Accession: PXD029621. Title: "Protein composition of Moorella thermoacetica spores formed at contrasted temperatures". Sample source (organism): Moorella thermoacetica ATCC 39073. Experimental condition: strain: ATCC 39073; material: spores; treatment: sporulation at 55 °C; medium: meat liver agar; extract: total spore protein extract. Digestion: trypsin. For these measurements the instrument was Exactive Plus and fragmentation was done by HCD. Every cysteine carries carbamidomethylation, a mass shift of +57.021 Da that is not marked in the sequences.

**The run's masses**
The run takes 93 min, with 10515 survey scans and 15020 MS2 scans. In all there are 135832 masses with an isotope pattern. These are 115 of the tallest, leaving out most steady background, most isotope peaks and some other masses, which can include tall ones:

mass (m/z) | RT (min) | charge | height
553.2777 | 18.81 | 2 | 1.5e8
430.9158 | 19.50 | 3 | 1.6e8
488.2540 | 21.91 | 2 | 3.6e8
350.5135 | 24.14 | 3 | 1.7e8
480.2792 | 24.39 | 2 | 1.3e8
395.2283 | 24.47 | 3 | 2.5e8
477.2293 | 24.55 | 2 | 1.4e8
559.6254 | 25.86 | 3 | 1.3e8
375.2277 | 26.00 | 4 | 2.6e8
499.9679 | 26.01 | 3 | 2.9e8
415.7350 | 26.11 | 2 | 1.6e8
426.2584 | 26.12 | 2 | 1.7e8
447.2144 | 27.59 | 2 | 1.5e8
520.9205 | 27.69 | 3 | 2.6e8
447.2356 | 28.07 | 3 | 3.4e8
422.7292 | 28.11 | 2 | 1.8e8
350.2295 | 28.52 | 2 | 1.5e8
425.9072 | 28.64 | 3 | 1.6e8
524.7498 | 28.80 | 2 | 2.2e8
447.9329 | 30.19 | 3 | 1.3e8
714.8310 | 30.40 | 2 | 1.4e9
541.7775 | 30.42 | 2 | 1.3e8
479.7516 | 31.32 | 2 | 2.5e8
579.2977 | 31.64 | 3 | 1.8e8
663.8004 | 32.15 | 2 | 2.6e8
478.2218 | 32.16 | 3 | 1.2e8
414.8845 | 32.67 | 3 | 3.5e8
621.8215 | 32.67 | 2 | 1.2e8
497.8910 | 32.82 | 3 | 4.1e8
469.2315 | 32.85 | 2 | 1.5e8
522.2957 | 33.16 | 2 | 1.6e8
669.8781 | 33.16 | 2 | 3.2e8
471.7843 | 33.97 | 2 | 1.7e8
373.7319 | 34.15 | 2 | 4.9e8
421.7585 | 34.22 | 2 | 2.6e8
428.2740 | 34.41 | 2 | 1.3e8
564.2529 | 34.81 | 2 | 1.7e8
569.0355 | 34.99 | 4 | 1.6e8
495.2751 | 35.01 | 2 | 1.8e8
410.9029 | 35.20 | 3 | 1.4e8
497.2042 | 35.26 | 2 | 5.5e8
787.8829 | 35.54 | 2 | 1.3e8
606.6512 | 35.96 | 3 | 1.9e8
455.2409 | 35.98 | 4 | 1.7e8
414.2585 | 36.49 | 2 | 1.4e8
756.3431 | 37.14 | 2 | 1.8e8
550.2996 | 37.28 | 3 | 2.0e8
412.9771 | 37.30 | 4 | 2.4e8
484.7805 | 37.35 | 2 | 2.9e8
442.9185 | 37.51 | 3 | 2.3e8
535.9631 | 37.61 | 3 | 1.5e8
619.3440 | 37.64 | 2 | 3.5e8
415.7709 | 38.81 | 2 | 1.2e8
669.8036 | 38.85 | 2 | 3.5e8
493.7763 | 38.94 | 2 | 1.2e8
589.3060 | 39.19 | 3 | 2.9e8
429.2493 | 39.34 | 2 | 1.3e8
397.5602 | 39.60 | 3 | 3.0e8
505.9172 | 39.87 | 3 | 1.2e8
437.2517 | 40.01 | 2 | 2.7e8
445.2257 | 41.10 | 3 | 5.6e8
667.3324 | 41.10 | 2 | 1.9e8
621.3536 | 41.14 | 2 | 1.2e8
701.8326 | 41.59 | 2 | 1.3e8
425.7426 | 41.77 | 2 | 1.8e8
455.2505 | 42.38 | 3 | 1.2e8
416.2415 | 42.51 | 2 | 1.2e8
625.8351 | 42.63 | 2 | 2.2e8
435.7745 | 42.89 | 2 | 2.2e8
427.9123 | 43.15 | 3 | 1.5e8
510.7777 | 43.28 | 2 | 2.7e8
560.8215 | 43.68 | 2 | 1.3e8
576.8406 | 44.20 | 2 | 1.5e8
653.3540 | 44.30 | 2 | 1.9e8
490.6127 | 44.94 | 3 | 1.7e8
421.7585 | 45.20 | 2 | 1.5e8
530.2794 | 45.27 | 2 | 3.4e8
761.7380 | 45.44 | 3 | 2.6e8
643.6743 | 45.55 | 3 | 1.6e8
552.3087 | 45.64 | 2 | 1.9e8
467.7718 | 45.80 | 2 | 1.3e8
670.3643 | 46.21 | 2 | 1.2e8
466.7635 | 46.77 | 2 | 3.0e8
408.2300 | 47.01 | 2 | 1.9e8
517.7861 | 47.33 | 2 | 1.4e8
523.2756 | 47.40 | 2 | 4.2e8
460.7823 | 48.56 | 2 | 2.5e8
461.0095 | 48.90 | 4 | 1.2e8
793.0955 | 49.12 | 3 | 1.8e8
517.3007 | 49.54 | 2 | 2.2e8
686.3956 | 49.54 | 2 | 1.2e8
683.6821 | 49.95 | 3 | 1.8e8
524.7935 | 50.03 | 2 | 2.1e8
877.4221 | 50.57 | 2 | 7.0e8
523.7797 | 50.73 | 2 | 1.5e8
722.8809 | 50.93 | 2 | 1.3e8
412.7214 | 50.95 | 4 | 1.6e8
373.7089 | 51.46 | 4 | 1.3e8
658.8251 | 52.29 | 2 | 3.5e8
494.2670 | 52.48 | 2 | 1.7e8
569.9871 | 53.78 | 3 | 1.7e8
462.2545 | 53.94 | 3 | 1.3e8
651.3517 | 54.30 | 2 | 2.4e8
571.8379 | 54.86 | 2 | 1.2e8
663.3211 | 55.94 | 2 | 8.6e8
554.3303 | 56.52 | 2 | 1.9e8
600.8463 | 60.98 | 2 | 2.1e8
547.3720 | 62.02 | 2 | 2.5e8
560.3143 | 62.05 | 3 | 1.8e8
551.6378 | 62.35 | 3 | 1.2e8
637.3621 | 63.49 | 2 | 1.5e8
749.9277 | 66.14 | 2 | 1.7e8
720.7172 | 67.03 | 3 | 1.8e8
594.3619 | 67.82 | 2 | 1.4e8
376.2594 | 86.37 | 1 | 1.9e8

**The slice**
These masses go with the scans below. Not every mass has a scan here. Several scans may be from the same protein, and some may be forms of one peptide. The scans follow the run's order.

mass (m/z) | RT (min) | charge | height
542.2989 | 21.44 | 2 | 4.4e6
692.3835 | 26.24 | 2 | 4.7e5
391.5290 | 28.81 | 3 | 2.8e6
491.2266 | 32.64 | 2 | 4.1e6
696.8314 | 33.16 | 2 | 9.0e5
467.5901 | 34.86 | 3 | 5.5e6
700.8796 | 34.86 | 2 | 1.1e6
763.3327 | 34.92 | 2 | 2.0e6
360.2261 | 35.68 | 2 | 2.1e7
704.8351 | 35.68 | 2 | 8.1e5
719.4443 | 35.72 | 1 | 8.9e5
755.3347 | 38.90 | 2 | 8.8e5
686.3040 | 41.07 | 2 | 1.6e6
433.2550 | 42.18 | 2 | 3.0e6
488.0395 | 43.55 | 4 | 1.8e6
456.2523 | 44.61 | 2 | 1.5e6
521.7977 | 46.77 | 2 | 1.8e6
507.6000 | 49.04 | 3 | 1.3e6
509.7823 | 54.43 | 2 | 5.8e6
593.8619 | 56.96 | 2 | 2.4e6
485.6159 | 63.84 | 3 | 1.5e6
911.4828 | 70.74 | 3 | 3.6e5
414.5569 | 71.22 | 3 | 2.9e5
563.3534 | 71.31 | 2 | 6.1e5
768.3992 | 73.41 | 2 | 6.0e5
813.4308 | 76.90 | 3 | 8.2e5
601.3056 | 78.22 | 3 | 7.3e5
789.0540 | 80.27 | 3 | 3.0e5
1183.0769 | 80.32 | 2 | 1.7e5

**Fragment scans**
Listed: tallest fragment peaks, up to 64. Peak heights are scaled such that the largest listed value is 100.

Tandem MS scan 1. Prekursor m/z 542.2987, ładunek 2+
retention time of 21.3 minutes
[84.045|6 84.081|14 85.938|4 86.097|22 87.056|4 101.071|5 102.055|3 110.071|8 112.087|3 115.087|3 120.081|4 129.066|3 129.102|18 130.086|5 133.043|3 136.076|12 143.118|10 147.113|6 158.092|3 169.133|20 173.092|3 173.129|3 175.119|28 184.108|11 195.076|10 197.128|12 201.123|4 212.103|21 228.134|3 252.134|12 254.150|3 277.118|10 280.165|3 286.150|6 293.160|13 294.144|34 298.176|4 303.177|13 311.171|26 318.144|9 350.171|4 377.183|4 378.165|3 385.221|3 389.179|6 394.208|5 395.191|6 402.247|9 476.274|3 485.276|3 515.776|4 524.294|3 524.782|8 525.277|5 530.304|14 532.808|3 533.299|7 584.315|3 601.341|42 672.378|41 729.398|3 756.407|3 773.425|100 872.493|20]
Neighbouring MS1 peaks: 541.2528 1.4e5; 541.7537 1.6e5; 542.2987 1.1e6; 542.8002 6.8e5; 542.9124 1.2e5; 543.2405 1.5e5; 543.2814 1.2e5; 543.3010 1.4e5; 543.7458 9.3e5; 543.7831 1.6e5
Proposed peptide: NPVTAAQVQR
Probability: 99%
Protein: Type III effector Hrp-dependent outer (Moth_0726, Q2RKJ5)
What each peak is: immonium Q-NH3 = 84.045, a1 = 87.056, immonium Q = 101.071, immonium R-NH3 = 112.087, y1-NH3 = 158.092, int PV-CO = 169.133, int TA = 173.092, int VT-CO = 173.129, y1 = 175.119, a2 = 184.108, b2-NH3 = 195.076, int PV = 197.128, int VT = 201.123, b2 = 212.103, int QV = 228.134, int PVT-H2O = 280.165, y2-NH3 = 286.150, b3-H2O = 293.160, b3-NH3 = 294.144, int PVT = 298.176, y2 = 303.177, b3 = 311.171, y3-NH3 = 385.221, b4-H2O = 394.208, b4-NH3 = 395.191, y3 = 402.247, y9-H2O^2 = 476.274, y9^2 = 485.276, y4 = 530.304, y5-NH3 = 584.315, y5 = 601.341, y6 = 672.378, y7 = 773.425, y8 = 872.493

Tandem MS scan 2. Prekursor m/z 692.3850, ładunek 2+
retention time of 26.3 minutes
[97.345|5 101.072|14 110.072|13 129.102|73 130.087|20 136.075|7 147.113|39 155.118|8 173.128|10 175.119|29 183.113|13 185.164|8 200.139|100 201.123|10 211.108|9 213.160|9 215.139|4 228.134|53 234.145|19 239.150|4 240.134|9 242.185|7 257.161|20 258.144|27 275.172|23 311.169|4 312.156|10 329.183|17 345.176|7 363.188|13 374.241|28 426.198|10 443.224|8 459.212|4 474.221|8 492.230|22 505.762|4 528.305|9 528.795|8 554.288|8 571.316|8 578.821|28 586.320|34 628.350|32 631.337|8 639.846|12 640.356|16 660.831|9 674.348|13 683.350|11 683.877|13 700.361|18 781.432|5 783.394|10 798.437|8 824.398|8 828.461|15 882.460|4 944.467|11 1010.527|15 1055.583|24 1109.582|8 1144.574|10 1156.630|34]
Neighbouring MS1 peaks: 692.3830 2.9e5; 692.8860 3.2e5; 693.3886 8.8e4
Proposed peptide: NLTGGIKNPDVQK
Probability: 99%
Protein: Formate dehydrogenase (Moth_0450, Q2RLA8)
What each peak is: immonium Q = 101.072, y1-H2O = 129.102, y1-NH3 = 130.087, y1 = 147.113, a2 = 200.139, b2-NH3 = 211.108, int LT = 215.139, b2 = 228.134, int IK = 242.185, y2-H2O = 257.161, y2-NH3 = 258.144, y2 = 275.172, b3-H2O = 311.169, b3-NH3 = 312.156, b3 = 329.183, y3 = 374.241, b5-NH3 = 426.198, b5 = 443.224, b10^2 = 505.762, y11^2 = 578.821, y5 = 586.320, precursor-NH3^2 = 683.877, y6 = 700.361, b8 = 798.437, y7 = 828.461, b10 = 1010.527, y10 = 1055.583, b11 = 1109.582, y11 = 1156.630

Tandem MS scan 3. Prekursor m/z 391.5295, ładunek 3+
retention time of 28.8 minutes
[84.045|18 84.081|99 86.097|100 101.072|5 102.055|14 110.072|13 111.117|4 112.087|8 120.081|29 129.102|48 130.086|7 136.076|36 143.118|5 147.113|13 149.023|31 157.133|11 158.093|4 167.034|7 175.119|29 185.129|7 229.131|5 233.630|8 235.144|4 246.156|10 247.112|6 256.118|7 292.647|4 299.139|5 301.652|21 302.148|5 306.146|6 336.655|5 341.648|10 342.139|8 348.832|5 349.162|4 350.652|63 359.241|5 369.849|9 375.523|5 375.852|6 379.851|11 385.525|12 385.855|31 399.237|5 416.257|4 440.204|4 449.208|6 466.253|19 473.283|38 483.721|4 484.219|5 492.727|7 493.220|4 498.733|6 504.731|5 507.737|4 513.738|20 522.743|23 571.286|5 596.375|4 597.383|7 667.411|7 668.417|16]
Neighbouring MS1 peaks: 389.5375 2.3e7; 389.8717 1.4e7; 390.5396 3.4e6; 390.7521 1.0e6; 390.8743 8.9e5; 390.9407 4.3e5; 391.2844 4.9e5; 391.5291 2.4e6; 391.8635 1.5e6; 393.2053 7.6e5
Proposed peptide: none found

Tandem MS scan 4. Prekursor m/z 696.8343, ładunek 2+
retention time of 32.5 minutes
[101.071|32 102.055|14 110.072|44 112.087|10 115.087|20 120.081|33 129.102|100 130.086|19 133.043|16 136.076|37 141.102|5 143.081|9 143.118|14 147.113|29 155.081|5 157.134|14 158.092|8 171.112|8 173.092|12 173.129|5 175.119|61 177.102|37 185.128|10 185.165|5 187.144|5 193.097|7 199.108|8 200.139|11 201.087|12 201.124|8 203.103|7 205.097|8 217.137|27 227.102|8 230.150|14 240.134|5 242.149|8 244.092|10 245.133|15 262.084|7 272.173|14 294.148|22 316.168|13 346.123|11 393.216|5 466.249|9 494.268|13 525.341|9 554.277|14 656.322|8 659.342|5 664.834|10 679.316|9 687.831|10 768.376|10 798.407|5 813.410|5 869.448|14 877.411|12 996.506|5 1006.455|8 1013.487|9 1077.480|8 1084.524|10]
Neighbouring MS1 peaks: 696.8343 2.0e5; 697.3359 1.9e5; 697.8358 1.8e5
Proposed peptide: MLAAEAM(ox)VEQQR
Probability: 99%
Protein: Replicative DNA helicase (Moth_0134, Q2RM66)
What each peak is: immonium Q = 101.071, immonium E = 102.055, immonium R-NH3 = 112.087, y1-NH3 = 158.092, y1 = 175.119, a2 = 217.137, b2 = 245.133, b3 = 316.168, y5 = 659.342, precursor-CH4SO^2 = 664.834, precursor-H2O^2 = 687.831, y7-CH4SO = 813.410, y7 = 877.411, y8 = 1006.455, y9-CH4SO = 1013.487, y9 = 1077.480, y10-CH4SO = 1084.524

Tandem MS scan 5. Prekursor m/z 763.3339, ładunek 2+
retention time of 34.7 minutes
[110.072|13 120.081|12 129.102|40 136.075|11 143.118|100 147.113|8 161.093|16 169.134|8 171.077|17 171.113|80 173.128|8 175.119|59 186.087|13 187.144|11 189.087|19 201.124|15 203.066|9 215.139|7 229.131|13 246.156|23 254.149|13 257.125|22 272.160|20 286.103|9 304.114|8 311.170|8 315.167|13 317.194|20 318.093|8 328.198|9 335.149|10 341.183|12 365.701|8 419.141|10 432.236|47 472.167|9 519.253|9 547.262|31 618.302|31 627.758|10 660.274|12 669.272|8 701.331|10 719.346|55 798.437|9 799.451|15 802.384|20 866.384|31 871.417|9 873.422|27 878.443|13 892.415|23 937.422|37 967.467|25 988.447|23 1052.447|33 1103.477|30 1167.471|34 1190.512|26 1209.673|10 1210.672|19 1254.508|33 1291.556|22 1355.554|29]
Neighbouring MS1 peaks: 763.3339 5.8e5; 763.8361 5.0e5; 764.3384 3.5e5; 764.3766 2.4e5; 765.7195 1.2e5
Proposed peptide: AVTSDDAM(ox)TADWAR
Probability: 99%
Protein: GMP synthase [glutamine-hydrolyzing] (guaA, Q2RGP2)
What each peak is: a2 = 143.118, int TS-CO = 161.093, int TS-H2O = 171.077, b2 = 171.113, int VT-CO = 173.128, y1 = 175.119, int TS = 189.087, int VT = 201.124, int SD = 203.066, y2-NH3 = 229.131, y2 = 246.156, b3-H2O = 254.149, b3 = 272.160, int TSD-H2O = 286.103, int TSD = 304.114, int SDD = 318.093, b4-H2O = 341.183, int TSDD = 419.141, y3 = 432.236, y4 = 547.262, y5 = 618.302, y11^2 = 627.758, y12-H2O^2 = 669.272, y6-H2O = 701.331, y6 = 719.346, y7-CH4SO = 802.384, y7 = 866.384, y8-CH4SO = 873.422, y8 = 937.422, y9-CH4SO = 988.447, y9 = 1052.447, y10-CH4SO = 1103.477, y10 = 1167.471, y11-CH4SO = 1190.512, y11 = 1254.508, y12-CH4SO = 1291.556, y12 = 1355.554

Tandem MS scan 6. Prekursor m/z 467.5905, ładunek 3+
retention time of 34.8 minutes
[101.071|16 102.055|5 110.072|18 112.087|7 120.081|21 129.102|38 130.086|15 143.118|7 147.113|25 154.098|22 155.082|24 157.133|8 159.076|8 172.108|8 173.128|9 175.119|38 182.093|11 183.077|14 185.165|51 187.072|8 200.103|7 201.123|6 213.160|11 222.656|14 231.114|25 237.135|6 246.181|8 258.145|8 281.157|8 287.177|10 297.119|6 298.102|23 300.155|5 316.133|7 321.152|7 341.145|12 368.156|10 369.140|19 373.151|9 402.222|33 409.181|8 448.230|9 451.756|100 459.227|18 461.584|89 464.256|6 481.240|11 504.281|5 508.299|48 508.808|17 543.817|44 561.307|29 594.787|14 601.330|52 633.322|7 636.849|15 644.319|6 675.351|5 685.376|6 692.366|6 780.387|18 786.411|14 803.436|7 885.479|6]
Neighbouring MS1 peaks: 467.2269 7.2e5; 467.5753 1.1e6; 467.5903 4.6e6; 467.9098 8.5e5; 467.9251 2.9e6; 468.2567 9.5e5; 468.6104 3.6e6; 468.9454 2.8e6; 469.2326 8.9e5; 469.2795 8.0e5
Proposed peptide: QADAIVTEEIRR
Probability: 90%
Protein: GMP synthase [glutamine-hydrolyzing] (guaA, Q2RGP2)
What each peak is: a1 = 101.071, immonium E = 102.055, immonium R-NH3 = 112.087, int AD-CO = 159.076, a2 = 172.108, int VT-CO = 173.128, y1 = 175.119, b2-H2O = 182.093, b2-NH3 = 183.077, int IV-CO = 185.165, int AD = 187.072, b2 = 200.103, int VT = 201.123, int IV = 213.160, y3^2 = 222.656, y4^2 = 287.177, b3-H2O = 297.119, b3-NH3 = 298.102, int DAI = 300.155, b4-H2O = 368.156, b4-NH3 = 369.140, y6^2 = 402.222, y7^2 = 451.756, precursor-H2O^3 = 461.584, b5-H2O = 481.240, y8^2 = 508.299, y9^2 = 543.817, y10^2 = 601.330, y11^2 = 636.849, y6-NH3 = 786.411, y6 = 803.436, y7-NH3 = 885.479

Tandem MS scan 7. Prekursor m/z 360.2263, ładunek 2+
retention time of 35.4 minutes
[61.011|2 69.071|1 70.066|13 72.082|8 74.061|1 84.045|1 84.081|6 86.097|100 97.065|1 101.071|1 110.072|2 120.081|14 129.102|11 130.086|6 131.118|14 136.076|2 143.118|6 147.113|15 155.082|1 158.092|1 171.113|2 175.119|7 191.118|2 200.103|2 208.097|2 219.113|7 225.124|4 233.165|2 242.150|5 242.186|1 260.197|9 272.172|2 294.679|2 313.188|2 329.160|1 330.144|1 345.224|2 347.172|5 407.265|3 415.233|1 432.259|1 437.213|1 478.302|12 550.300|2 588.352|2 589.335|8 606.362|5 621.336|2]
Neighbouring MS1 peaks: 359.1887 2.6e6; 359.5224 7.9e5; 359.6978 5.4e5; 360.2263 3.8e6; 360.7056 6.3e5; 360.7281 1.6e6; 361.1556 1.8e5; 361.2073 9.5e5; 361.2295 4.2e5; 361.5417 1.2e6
Proposed peptide: ALGAFLK
Probability: 85%
Lower-ranked matches: LAGAFLK (prob. 10%)
The order of two neighbouring residues is in doubt.
Protein: Stage II sporulation protein P (Moth_0578, Q2RKY1)
What each peak is (first sequence): immonium K-NH3 = 84.081, immonium L/I = 86.097, immonium F = 120.081, y1-H2O = 129.102, y1-NH3 = 130.086, int LG-CO = 143.118, y1 = 147.113, int LG = 171.113, int AF-CO = 191.118, int AF = 219.113, b3 = 242.150, y2-H2O = 242.186, y2 = 260.197, b4 = 313.188, y3 = 407.265, y4 = 478.302

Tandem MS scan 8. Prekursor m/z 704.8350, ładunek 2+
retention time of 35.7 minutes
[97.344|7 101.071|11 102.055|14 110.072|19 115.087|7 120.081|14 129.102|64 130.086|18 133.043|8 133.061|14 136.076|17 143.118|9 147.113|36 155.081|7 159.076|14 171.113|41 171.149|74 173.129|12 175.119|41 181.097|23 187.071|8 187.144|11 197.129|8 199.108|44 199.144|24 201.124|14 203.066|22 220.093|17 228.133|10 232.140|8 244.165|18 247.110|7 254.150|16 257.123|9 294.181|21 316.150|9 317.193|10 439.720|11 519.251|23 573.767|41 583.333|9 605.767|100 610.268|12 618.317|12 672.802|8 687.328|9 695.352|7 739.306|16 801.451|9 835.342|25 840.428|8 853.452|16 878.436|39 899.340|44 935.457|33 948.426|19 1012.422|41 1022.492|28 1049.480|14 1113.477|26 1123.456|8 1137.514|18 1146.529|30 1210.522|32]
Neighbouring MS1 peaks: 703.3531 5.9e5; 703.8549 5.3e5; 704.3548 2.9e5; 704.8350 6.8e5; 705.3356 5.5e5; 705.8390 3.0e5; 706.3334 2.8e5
Proposed peptide: VVPTLCEM(ox)CGVK
Probability: 99%
Protein: Formate dehydrogenase (Moth_0450, Q2RLA8)
What each peak is: immonium E = 102.055, y1-H2O = 129.102, y1-NH3 = 130.086, immonium C(cam) = 133.043, y1 = 147.113, a2 = 171.149, b2 = 199.144, y10-CH4SO^2 = 573.767, y10^2 = 605.767, y5 = 610.268, y6 = 739.306, y7-CH4SO = 835.342, y7 = 899.340, y8-CH4SO = 948.426, y8 = 1012.422, y9-CH4SO = 1049.480, y9 = 1113.477, y10-CH4SO = 1146.529, y10 = 1210.522

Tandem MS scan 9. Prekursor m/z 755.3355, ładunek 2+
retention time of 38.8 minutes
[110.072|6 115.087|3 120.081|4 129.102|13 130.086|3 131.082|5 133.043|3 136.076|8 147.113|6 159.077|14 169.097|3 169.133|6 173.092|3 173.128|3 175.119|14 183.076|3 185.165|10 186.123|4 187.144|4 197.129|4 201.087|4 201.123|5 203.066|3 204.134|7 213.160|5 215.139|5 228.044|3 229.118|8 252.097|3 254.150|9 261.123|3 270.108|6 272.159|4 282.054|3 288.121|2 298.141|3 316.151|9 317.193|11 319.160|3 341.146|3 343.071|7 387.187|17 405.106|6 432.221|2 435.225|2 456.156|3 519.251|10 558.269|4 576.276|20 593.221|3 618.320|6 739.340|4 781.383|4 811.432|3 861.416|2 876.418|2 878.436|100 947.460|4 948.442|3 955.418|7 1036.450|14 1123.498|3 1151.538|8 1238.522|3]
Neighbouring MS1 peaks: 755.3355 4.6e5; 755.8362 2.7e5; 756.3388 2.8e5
Compared with scan 5, this peptide measures about 16.00 Da lighter. Recurring here: that scan's b3 and y1. Moved by the same mass: that scan's y9 to 1036.450, y11 to 1238.522.
Proposed peptide: AVTSDDAMTADWAR
Probability: 60%
Protein: GMP synthase [glutamine-hydrolyzing] (guaA, Q2RGP2), if the peptide is right
What each peak is: y1 = 175.119, b3-H2O = 254.150, b3 = 272.159, y9 = 1036.450, y11 = 1238.522

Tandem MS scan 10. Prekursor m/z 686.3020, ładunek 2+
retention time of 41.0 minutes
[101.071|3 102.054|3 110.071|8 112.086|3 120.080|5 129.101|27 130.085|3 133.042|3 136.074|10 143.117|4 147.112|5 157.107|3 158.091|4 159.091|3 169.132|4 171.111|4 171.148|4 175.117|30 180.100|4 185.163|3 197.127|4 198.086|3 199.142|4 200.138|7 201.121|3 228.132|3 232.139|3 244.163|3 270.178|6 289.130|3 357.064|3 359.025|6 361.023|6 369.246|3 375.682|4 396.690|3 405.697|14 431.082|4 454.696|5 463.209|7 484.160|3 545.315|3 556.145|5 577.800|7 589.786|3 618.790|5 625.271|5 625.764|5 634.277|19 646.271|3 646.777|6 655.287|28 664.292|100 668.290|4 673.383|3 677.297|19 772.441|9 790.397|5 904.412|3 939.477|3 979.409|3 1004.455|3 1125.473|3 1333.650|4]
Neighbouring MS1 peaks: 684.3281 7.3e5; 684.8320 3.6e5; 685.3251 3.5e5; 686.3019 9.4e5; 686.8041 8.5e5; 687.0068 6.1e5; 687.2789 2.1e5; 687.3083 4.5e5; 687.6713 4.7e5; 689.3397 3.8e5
Proposed peptide: unknown

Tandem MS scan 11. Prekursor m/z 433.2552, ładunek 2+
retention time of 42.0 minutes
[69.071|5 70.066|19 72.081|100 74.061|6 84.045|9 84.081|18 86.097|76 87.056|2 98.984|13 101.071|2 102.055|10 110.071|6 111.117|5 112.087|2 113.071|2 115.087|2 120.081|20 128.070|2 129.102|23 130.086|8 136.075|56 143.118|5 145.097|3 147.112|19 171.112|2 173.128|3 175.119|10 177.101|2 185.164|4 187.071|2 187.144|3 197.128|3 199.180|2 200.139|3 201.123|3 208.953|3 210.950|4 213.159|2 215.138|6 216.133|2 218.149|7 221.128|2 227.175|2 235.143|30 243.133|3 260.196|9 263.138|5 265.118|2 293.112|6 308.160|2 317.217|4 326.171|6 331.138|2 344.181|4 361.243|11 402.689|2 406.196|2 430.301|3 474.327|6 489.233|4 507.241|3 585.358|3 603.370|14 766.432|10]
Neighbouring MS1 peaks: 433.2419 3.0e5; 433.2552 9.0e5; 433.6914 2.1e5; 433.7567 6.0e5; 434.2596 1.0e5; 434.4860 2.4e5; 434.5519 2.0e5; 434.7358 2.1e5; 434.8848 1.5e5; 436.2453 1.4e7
Proposed peptide: VYEITLK
Probability: 99%
Protein: Type III effector Hrp-dependent outer (Moth_0726, Q2RKJ5)
What each peak is: immonium V = 72.081, immonium T = 74.061, immonium E-H2O = 84.045, immonium K-NH3 = 84.081, immonium L/I = 86.097, immonium E = 102.055, y1-H2O = 129.102, y1-NH3 = 130.086, immonium Y = 136.075, y1 = 147.112, int IT-CO = 187.144, int IT-H2O = 197.128, int IT = 215.138, a2 = 235.143, int EI = 243.133, y2 = 260.196, b2 = 263.138, int YE-CO = 265.118, int YE = 293.112, int EIT-H2O = 326.171, int EIT = 344.181, y3 = 361.243, int YEI = 406.196, y4 = 474.327, int YEIT = 507.241, y5-H2O = 585.358, y5 = 603.370, y6 = 766.432

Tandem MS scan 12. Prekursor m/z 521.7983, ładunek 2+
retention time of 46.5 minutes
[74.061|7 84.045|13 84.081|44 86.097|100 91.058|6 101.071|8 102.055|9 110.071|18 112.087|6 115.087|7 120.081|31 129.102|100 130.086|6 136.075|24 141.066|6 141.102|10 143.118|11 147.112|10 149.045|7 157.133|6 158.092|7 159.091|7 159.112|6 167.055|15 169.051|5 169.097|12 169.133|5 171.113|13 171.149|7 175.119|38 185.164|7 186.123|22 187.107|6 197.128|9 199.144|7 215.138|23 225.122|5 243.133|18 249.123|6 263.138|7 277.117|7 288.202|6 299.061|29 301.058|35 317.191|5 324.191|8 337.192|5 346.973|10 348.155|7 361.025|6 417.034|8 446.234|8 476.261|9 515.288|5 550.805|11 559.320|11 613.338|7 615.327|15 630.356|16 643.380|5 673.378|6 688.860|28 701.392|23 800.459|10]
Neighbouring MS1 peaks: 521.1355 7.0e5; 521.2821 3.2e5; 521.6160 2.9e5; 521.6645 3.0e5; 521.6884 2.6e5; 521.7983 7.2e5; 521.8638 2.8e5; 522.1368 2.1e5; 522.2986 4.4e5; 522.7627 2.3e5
Proposed peptide: ELVAALEAAR
Probability: 99%
Protein: Type III effector Hrp-dependent outer (Moth_0726, Q2RKJ5)
What each peak is: immonium E-H2O = 84.045, immonium L/I = 86.097, a1 = 102.055, immonium R-NH3 = 112.087, y1-NH3 = 158.092, y1 = 175.119, a2 = 215.138, b2-H2O = 225.122, b2 = 243.133, y3 = 317.191, b3-H2O = 324.191, y4 = 446.234, y5 = 559.320, y6 = 630.356, y7 = 701.392, y8 = 800.459

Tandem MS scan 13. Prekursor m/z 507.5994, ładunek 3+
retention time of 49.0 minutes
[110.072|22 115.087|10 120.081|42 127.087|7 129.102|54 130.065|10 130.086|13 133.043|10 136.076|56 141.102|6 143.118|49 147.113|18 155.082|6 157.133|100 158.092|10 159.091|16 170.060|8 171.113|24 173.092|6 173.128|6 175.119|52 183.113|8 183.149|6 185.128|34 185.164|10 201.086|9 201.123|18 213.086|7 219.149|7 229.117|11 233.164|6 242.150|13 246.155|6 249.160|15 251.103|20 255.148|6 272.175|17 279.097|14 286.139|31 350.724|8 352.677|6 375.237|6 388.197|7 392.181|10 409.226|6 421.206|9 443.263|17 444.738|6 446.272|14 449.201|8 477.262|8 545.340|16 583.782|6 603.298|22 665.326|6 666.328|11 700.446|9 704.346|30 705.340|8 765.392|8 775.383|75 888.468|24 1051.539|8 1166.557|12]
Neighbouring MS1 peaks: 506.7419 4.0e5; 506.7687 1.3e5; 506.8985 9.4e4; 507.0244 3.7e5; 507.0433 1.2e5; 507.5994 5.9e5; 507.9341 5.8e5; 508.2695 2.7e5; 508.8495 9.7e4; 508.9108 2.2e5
Proposed peptide: ALGIDYIATGHYAR
Probability: 99%
Protein: tRNA-specific 2-thiouridylase MnmA (mnmA, Q2RHY7)
What each peak is: immonium H = 110.072, immonium Y = 136.076, int LG-CO = 143.118, int AT-H2O = 155.082, a2 = 157.133, y1-NH3 = 158.092, int LG = 171.113, int AT = 173.092, y1 = 175.119, b2 = 185.128, int ID-CO = 201.123, int ID = 229.117, b3 = 242.150, y2 = 246.155, int DY-CO = 251.103, int DY = 279.097, int GID = 286.139, y6^2 = 352.677, y7^2 = 388.197, int IDY = 392.181, y8^2 = 444.738, int GIDY = 449.201, y10^2 = 583.782, y5 = 603.298, y6 = 704.346, y7 = 775.383, y8 = 888.468, y9 = 1051.539, y10 = 1166.557

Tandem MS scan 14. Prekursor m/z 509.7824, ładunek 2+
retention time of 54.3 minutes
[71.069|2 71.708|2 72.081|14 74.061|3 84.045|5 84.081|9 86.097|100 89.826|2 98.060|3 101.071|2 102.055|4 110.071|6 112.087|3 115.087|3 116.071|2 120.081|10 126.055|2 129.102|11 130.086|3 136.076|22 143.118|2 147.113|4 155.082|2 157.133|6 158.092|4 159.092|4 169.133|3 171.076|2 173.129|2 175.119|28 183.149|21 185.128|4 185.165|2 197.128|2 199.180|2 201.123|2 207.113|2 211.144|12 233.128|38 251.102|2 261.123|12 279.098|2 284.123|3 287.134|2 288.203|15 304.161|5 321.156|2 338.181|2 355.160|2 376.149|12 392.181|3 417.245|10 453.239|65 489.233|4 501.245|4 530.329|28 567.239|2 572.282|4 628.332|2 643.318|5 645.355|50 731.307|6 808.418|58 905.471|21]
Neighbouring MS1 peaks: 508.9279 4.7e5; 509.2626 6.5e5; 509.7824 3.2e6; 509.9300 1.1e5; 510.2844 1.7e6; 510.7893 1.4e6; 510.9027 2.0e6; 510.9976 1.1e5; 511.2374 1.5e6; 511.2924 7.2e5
Proposed peptide: LPYDLLER
Probability: 99%
Protein: GMP synthase [glutamine-hydrolyzing] (guaA, Q2RGP2)
What each peak is: immonium E-H2O = 84.045, immonium L/I = 86.097, immonium E = 102.055, immonium R-NH3 = 112.087, immonium Y = 136.076, y1-NH3 = 158.092, y1 = 175.119, a2 = 183.149, b2 = 211.144, int PY-CO = 233.128, int YD-CO = 251.102, int PY = 261.123, int YD = 279.098, y2-NH3 = 287.134, y2 = 304.161, int PYD = 376.149, int YDL = 392.181, y3 = 417.245, y7^2 = 453.239, b4 = 489.233, y4 = 530.329, y5-NH3 = 628.332, y5 = 645.355, y6 = 808.418, y7 = 905.471

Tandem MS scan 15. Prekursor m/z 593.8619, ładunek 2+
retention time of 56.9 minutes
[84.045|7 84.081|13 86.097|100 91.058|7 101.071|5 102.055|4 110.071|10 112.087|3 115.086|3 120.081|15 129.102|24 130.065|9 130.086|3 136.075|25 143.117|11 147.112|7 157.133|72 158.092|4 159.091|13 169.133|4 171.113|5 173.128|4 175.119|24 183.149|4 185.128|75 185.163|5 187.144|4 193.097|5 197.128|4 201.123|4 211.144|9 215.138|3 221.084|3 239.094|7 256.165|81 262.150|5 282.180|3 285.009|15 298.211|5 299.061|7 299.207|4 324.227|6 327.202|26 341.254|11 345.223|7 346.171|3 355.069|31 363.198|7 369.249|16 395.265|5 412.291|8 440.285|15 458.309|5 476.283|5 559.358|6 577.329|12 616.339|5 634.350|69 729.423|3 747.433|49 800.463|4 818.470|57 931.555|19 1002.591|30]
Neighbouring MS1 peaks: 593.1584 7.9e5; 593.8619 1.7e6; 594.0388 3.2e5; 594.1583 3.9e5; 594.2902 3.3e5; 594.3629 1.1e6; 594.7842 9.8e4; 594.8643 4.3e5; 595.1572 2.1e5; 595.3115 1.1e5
Proposed peptide: AIALALGTITSR
Probability: 99%
Protein: Type III effector Hrp-dependent outer (Moth_0726, Q2RKJ5)
What each peak is: immonium L/I = 86.097, immonium R-NH3 = 112.087, int LG-CO = 143.117, a2 = 157.133, y1-NH3 = 158.092, int LG = 171.113, y1 = 175.119, b2 = 185.128, int TI-CO = 187.144, int TI-H2O = 197.128, int TI = 215.138, b3 = 256.165, y2 = 262.150, int IAL = 298.211, a4 = 341.254, y3-NH3 = 346.171, y3 = 363.198, b4 = 369.249, a5 = 412.291, b5 = 440.285, y4 = 476.283, y5 = 577.329, y6-H2O = 616.339, y6 = 634.350, y7-H2O = 729.423, y7 = 747.433, y8-H2O = 800.463, y8 = 818.470, y9 = 931.555, y10 = 1002.591

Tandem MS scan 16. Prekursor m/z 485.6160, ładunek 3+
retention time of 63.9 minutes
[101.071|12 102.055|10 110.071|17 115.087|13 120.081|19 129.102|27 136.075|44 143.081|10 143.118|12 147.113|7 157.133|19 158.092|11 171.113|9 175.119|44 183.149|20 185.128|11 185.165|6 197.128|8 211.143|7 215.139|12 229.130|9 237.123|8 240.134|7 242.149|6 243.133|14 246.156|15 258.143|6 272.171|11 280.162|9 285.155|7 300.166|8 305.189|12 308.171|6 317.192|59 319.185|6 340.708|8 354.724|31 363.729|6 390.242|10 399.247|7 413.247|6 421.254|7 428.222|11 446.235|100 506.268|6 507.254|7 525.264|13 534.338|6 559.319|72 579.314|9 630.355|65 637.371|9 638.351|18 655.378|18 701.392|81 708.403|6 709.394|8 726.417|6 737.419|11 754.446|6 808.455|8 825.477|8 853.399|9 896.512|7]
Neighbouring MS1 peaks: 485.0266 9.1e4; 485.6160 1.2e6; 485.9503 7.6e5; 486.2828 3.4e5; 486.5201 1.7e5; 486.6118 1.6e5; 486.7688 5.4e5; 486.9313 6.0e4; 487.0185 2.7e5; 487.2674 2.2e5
Relative to scan 12, the neutral mass is about 412.24 Da heavier. The peaks in common include scan 12's y1, y3, y4, y5, y6 and y7. Shifted by that mass: scan 12's b2 to 655.378 (b6 here).
Proposed peptide: QGVKELVAALEAAR
Probability: 99%
Protein: Type III effector Hrp-dependent outer (Moth_0726, Q2RKJ5)
What each peak is: a1 = 101.071, immonium E = 102.055, int AA-CO = 115.087, int AA = 143.081, int VA-CO = 143.118, int AL-CO = 157.133, a2 = 158.092, int VA = 171.113, y1 = 175.119, int AL = 185.128, int EL-CO = 215.139, y2-NH3 = 229.130, int KE-H2O = 240.134, int VAA = 242.149, int EL = 243.133, y2 = 246.156, int KE = 258.143, y5^2 = 280.162, b3 = 285.155, y3-NH3 = 300.166, y3 = 317.192, b6-H2O^2 = 319.185, b4 = 413.247, y4-H2O = 428.222, y4 = 446.235, b5-NH3 = 525.264, y5 = 559.319, y6 = 630.355, b6-H2O = 637.371, b6-NH3 = 638.351, b6 = 655.378, y7 = 701.392, b7-NH3 = 737.419, b7 = 754.446, b8-NH3 = 808.455, b8 = 825.477, b9 = 896.512

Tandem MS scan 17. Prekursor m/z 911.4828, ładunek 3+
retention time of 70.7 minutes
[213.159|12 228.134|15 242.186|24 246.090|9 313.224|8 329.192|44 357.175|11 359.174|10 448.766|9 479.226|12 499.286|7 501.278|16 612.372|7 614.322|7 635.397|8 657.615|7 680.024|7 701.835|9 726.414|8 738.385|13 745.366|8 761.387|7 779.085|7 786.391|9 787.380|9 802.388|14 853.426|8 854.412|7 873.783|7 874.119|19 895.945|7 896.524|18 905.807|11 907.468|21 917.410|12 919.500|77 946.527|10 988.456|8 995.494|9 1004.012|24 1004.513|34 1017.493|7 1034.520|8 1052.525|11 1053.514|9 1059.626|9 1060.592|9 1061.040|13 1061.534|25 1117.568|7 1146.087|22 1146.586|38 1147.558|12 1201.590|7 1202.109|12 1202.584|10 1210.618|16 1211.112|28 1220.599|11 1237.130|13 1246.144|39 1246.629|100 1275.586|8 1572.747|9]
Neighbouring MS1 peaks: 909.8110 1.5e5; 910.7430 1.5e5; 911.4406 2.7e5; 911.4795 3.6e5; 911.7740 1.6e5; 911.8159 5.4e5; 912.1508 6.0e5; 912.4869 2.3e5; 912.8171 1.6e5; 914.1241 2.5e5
Proposed peptide: no reliable match

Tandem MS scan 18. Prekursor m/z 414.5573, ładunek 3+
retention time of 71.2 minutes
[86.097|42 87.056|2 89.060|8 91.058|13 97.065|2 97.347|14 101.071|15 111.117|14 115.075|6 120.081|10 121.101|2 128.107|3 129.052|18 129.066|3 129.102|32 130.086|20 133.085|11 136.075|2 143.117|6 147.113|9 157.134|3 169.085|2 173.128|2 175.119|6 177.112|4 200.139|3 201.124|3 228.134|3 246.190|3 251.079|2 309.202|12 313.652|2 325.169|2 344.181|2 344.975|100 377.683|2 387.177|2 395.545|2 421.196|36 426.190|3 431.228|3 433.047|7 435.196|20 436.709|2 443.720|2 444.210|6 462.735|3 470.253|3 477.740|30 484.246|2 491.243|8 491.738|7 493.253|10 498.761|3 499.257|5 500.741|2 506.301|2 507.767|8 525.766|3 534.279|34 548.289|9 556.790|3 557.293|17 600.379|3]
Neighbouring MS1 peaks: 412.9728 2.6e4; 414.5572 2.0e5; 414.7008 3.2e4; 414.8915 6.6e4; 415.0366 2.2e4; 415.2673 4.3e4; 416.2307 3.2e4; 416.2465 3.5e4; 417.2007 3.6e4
Proposed peptide: unidentified

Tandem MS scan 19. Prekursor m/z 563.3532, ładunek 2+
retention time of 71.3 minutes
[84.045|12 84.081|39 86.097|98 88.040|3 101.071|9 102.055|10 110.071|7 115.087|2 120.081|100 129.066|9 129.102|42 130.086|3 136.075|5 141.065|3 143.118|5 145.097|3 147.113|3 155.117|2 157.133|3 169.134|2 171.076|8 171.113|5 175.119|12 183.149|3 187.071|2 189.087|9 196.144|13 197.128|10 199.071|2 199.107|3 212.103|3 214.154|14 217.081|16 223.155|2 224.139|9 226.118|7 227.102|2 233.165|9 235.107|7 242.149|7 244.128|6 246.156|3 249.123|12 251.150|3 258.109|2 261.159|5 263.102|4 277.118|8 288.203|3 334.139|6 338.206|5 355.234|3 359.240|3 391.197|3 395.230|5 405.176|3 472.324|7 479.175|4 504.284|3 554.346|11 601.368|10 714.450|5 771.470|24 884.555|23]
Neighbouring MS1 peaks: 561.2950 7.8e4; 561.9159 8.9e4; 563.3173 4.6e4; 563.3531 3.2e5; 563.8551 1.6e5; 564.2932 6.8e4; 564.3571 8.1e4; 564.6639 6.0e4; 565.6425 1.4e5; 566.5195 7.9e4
Proposed peptide: QLLGLELLAR
Probability: 99%
Protein: Adenine-specific DNA methylase containing a Zn-ribbon-like protein (Moth_2281, Q2RG71)
What each peak is: immonium E-H2O = 84.045, immonium L/I = 86.097, a1 = 101.071, immonium E = 102.055, y1 = 175.119, a2 = 214.154, b2-H2O = 224.139, b2 = 242.149, y2 = 246.156, b3-NH3 = 338.206, b3 = 355.234, y3 = 359.240, b4-NH3 = 395.230, y4 = 472.324, precursor-H2O^2 = 554.346, y5 = 601.368, y6 = 714.450, y7 = 771.470, y8 = 884.555

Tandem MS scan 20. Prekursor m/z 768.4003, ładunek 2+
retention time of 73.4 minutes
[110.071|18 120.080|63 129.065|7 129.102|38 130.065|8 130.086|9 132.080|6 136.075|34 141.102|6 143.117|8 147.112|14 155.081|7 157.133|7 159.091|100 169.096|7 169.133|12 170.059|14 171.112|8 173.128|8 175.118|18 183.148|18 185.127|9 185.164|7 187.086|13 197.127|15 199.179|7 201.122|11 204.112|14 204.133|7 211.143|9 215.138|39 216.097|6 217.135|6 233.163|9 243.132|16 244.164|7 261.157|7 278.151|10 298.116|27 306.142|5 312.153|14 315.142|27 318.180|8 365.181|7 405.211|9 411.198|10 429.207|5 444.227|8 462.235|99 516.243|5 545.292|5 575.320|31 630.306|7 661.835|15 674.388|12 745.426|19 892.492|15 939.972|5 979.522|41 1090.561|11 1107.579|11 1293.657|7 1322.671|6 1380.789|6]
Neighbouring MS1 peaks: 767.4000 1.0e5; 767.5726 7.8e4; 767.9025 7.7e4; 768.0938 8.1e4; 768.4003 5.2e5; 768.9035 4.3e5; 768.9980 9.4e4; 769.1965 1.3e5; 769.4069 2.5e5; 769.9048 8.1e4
Proposed peptide: EIWQSFAVLPSMK
Probability: 99%
Protein: GMP synthase [glutamine-hydrolyzing] (guaA, Q2RGP2)
What each peak is: immonium F = 120.080, y1-H2O = 129.102, y1-NH3 = 130.086, int AV-CO = 143.117, y1 = 147.112, immonium W = 159.091, int AV = 171.112, int LP-CO = 183.148, int LP = 211.143, a2 = 215.138, int QS = 216.097, b2 = 243.132, y2 = 278.151, int SFA = 306.142, int WQ = 315.142, int FAV = 318.180, y3 = 365.181, int SFAV = 405.211, b3-H2O = 411.198, b3 = 429.207, y4-H2O = 444.227, y4 = 462.235, y10-H2O^2 = 545.292, y5 = 575.320, y6 = 674.388, y7 = 745.426, y8 = 892.492, y9 = 979.522, y10-NH3 = 1090.561, y10 = 1107.579, y11 = 1293.657

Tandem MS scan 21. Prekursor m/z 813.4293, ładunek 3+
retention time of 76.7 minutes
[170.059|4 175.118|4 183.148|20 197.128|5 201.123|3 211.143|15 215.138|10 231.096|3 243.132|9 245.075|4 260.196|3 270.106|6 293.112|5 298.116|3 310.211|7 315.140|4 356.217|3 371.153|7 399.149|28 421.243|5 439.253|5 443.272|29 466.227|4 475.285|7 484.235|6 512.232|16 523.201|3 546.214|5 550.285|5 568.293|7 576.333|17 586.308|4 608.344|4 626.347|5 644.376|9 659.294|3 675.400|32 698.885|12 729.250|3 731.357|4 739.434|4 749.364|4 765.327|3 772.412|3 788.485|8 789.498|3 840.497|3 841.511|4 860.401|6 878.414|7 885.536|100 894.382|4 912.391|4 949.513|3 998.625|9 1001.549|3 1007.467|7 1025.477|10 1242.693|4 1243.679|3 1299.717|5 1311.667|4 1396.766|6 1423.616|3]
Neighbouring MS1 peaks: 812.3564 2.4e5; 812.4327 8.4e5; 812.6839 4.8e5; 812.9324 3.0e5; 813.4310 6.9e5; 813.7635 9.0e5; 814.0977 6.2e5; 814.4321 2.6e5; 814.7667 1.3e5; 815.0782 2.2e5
Proposed peptide: no confident match

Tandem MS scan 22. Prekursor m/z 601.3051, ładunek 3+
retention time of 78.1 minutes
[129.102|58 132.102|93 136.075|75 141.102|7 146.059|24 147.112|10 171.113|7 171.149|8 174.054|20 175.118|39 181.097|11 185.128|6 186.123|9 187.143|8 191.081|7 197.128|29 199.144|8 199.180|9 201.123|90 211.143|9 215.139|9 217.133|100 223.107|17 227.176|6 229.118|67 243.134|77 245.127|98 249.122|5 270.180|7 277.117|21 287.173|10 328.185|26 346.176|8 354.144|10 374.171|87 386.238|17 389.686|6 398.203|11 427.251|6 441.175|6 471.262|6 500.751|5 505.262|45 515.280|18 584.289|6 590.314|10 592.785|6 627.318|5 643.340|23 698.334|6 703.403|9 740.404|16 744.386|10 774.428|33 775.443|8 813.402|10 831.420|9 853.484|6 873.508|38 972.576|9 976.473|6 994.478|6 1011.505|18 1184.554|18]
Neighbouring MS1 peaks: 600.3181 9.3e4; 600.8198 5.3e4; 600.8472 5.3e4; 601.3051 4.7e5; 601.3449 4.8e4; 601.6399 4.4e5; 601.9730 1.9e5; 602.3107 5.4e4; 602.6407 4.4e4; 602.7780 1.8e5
Proposed peptide: not identified

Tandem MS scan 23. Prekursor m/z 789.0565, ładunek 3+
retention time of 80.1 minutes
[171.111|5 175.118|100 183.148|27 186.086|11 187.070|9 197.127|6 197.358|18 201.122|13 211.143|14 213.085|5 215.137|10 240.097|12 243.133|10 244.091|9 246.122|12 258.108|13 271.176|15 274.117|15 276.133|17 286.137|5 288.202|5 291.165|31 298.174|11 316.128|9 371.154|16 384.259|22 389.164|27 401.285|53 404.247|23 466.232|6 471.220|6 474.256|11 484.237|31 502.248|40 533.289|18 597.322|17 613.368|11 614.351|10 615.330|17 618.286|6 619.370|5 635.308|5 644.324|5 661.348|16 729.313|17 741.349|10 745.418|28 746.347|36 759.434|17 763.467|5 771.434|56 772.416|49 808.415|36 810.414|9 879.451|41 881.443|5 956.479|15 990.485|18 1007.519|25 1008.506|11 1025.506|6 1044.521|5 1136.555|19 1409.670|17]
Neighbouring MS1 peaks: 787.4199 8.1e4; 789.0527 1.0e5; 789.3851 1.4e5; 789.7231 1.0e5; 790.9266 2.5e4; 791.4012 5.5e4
Proposed peptide: VGEGQFQPISWEQAFQEIGSK
Probability: 99%
Protein: Formate dehydrogenase (Moth_0450, Q2RLA8)
What each peak is: int GEG = 244.091, b3 = 286.137, y3 = 291.165, int PIS = 298.174, y4 = 404.247, b5 = 471.220, y5 = 533.289, b6 = 618.286, y6-NH3 = 644.324, y6 = 661.348, b7-NH3 = 729.313, int PISWEQ = 741.349, b7 = 746.347, y7 = 808.415, y14^2 = 810.414, y8 = 879.451, b9 = 956.479, y9-NH3 = 990.485, y9 = 1007.519, b10-H2O = 1025.506, y10 = 1136.555, y12 = 1409.670

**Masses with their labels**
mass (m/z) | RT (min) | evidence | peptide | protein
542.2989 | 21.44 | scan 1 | NPVTAAQVQR | Type III effector Hrp-dependent outer (Q2RKJ5)
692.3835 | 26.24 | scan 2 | NLTGGIKNPDVQK | Formate dehydrogenase (Q2RLA8)
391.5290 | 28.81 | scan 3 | no label | -
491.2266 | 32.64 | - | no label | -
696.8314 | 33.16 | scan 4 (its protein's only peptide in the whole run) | MLAAEAM(ox)VEQQR | Replicative DNA helicase (Q2RM66) (rests on one peptide)
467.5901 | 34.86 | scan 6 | QADAIVTEEIRR | guaA
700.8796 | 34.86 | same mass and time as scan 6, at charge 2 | QADAIVTEEIRR | guaA
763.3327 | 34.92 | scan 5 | AVTSDDAM(ox)TADWAR | guaA
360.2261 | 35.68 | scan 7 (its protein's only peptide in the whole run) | ALGAFLK | Stage II sporulation protein P (Q2RKY1) (rests on one peptide)
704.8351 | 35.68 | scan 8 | VVPTLCEM(ox)CGVK | Formate dehydrogenase (Q2RLA8)
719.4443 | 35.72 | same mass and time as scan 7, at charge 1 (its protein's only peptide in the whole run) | ALGAFLK | Stage II sporulation protein P (Q2RKY1) (rests on one peptide)
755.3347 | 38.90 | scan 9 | AVTSDDAMTADWAR (uncertain) | guaA, if the peptide is right
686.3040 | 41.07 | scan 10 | no label | -
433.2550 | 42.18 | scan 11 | VYEITLK | Type III effector Hrp-dependent outer (Q2RKJ5)
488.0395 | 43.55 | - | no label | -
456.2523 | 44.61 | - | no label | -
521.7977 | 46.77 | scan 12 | ELVAALEAAR | Type III effector Hrp-dependent outer (Q2RKJ5)
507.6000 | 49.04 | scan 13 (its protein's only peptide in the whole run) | ALGIDYIATGHYAR | mnmA (rests on one peptide)
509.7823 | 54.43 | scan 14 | LPYDLLER | guaA
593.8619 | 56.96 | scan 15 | AIALALGTITSR | Type III effector Hrp-dependent outer (Q2RKJ5)
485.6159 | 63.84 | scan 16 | QGVKELVAALEAAR | Type III effector Hrp-dependent outer (Q2RKJ5)
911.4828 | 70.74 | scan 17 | no label | -
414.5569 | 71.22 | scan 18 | no label | -
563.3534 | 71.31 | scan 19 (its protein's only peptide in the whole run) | QLLGLELLAR | Adenine-specific DNA methylase containing a Zn-ribbon-like protein (Q2RG71) (rests on one peptide)
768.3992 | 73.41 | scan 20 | EIWQSFAVLPSMK | guaA
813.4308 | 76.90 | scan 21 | no label | -
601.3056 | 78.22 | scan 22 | no label | -
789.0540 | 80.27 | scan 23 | VGEGQFQPISWEQAFQEIGSK | Formate dehydrogenase (Q2RLA8)
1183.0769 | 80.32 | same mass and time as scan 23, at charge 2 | VGEGQFQPISWEQAFQEIGSK | Formate dehydrogenase (Q2RLA8)

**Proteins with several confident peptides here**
- Scans 1, 11, 12, 15 and 16: 5 peptides of Type III effector Hrp-dependent outer (Moth_0726, Q2RKJ5). These scans cover residues 65-71, 175-188, 258-267 and 333-344 of its 430 residues.
- Scans 2, 8 and 23: 3 peptides of Formate dehydrogenase (Moth_0450, Q2RLA8). These scans cover residues 46-57, 109-129 and 206-218 of its 722 residues.
- Scans 5, 6, 14 and 20: 4 peptides of GMP synthase [glutamine-hydrolyzing] (guaA, Q2RGP2). These scans cover residues 417-428, 434-446 and 465-486 of its 516 residues. Scan 9 may belong here too.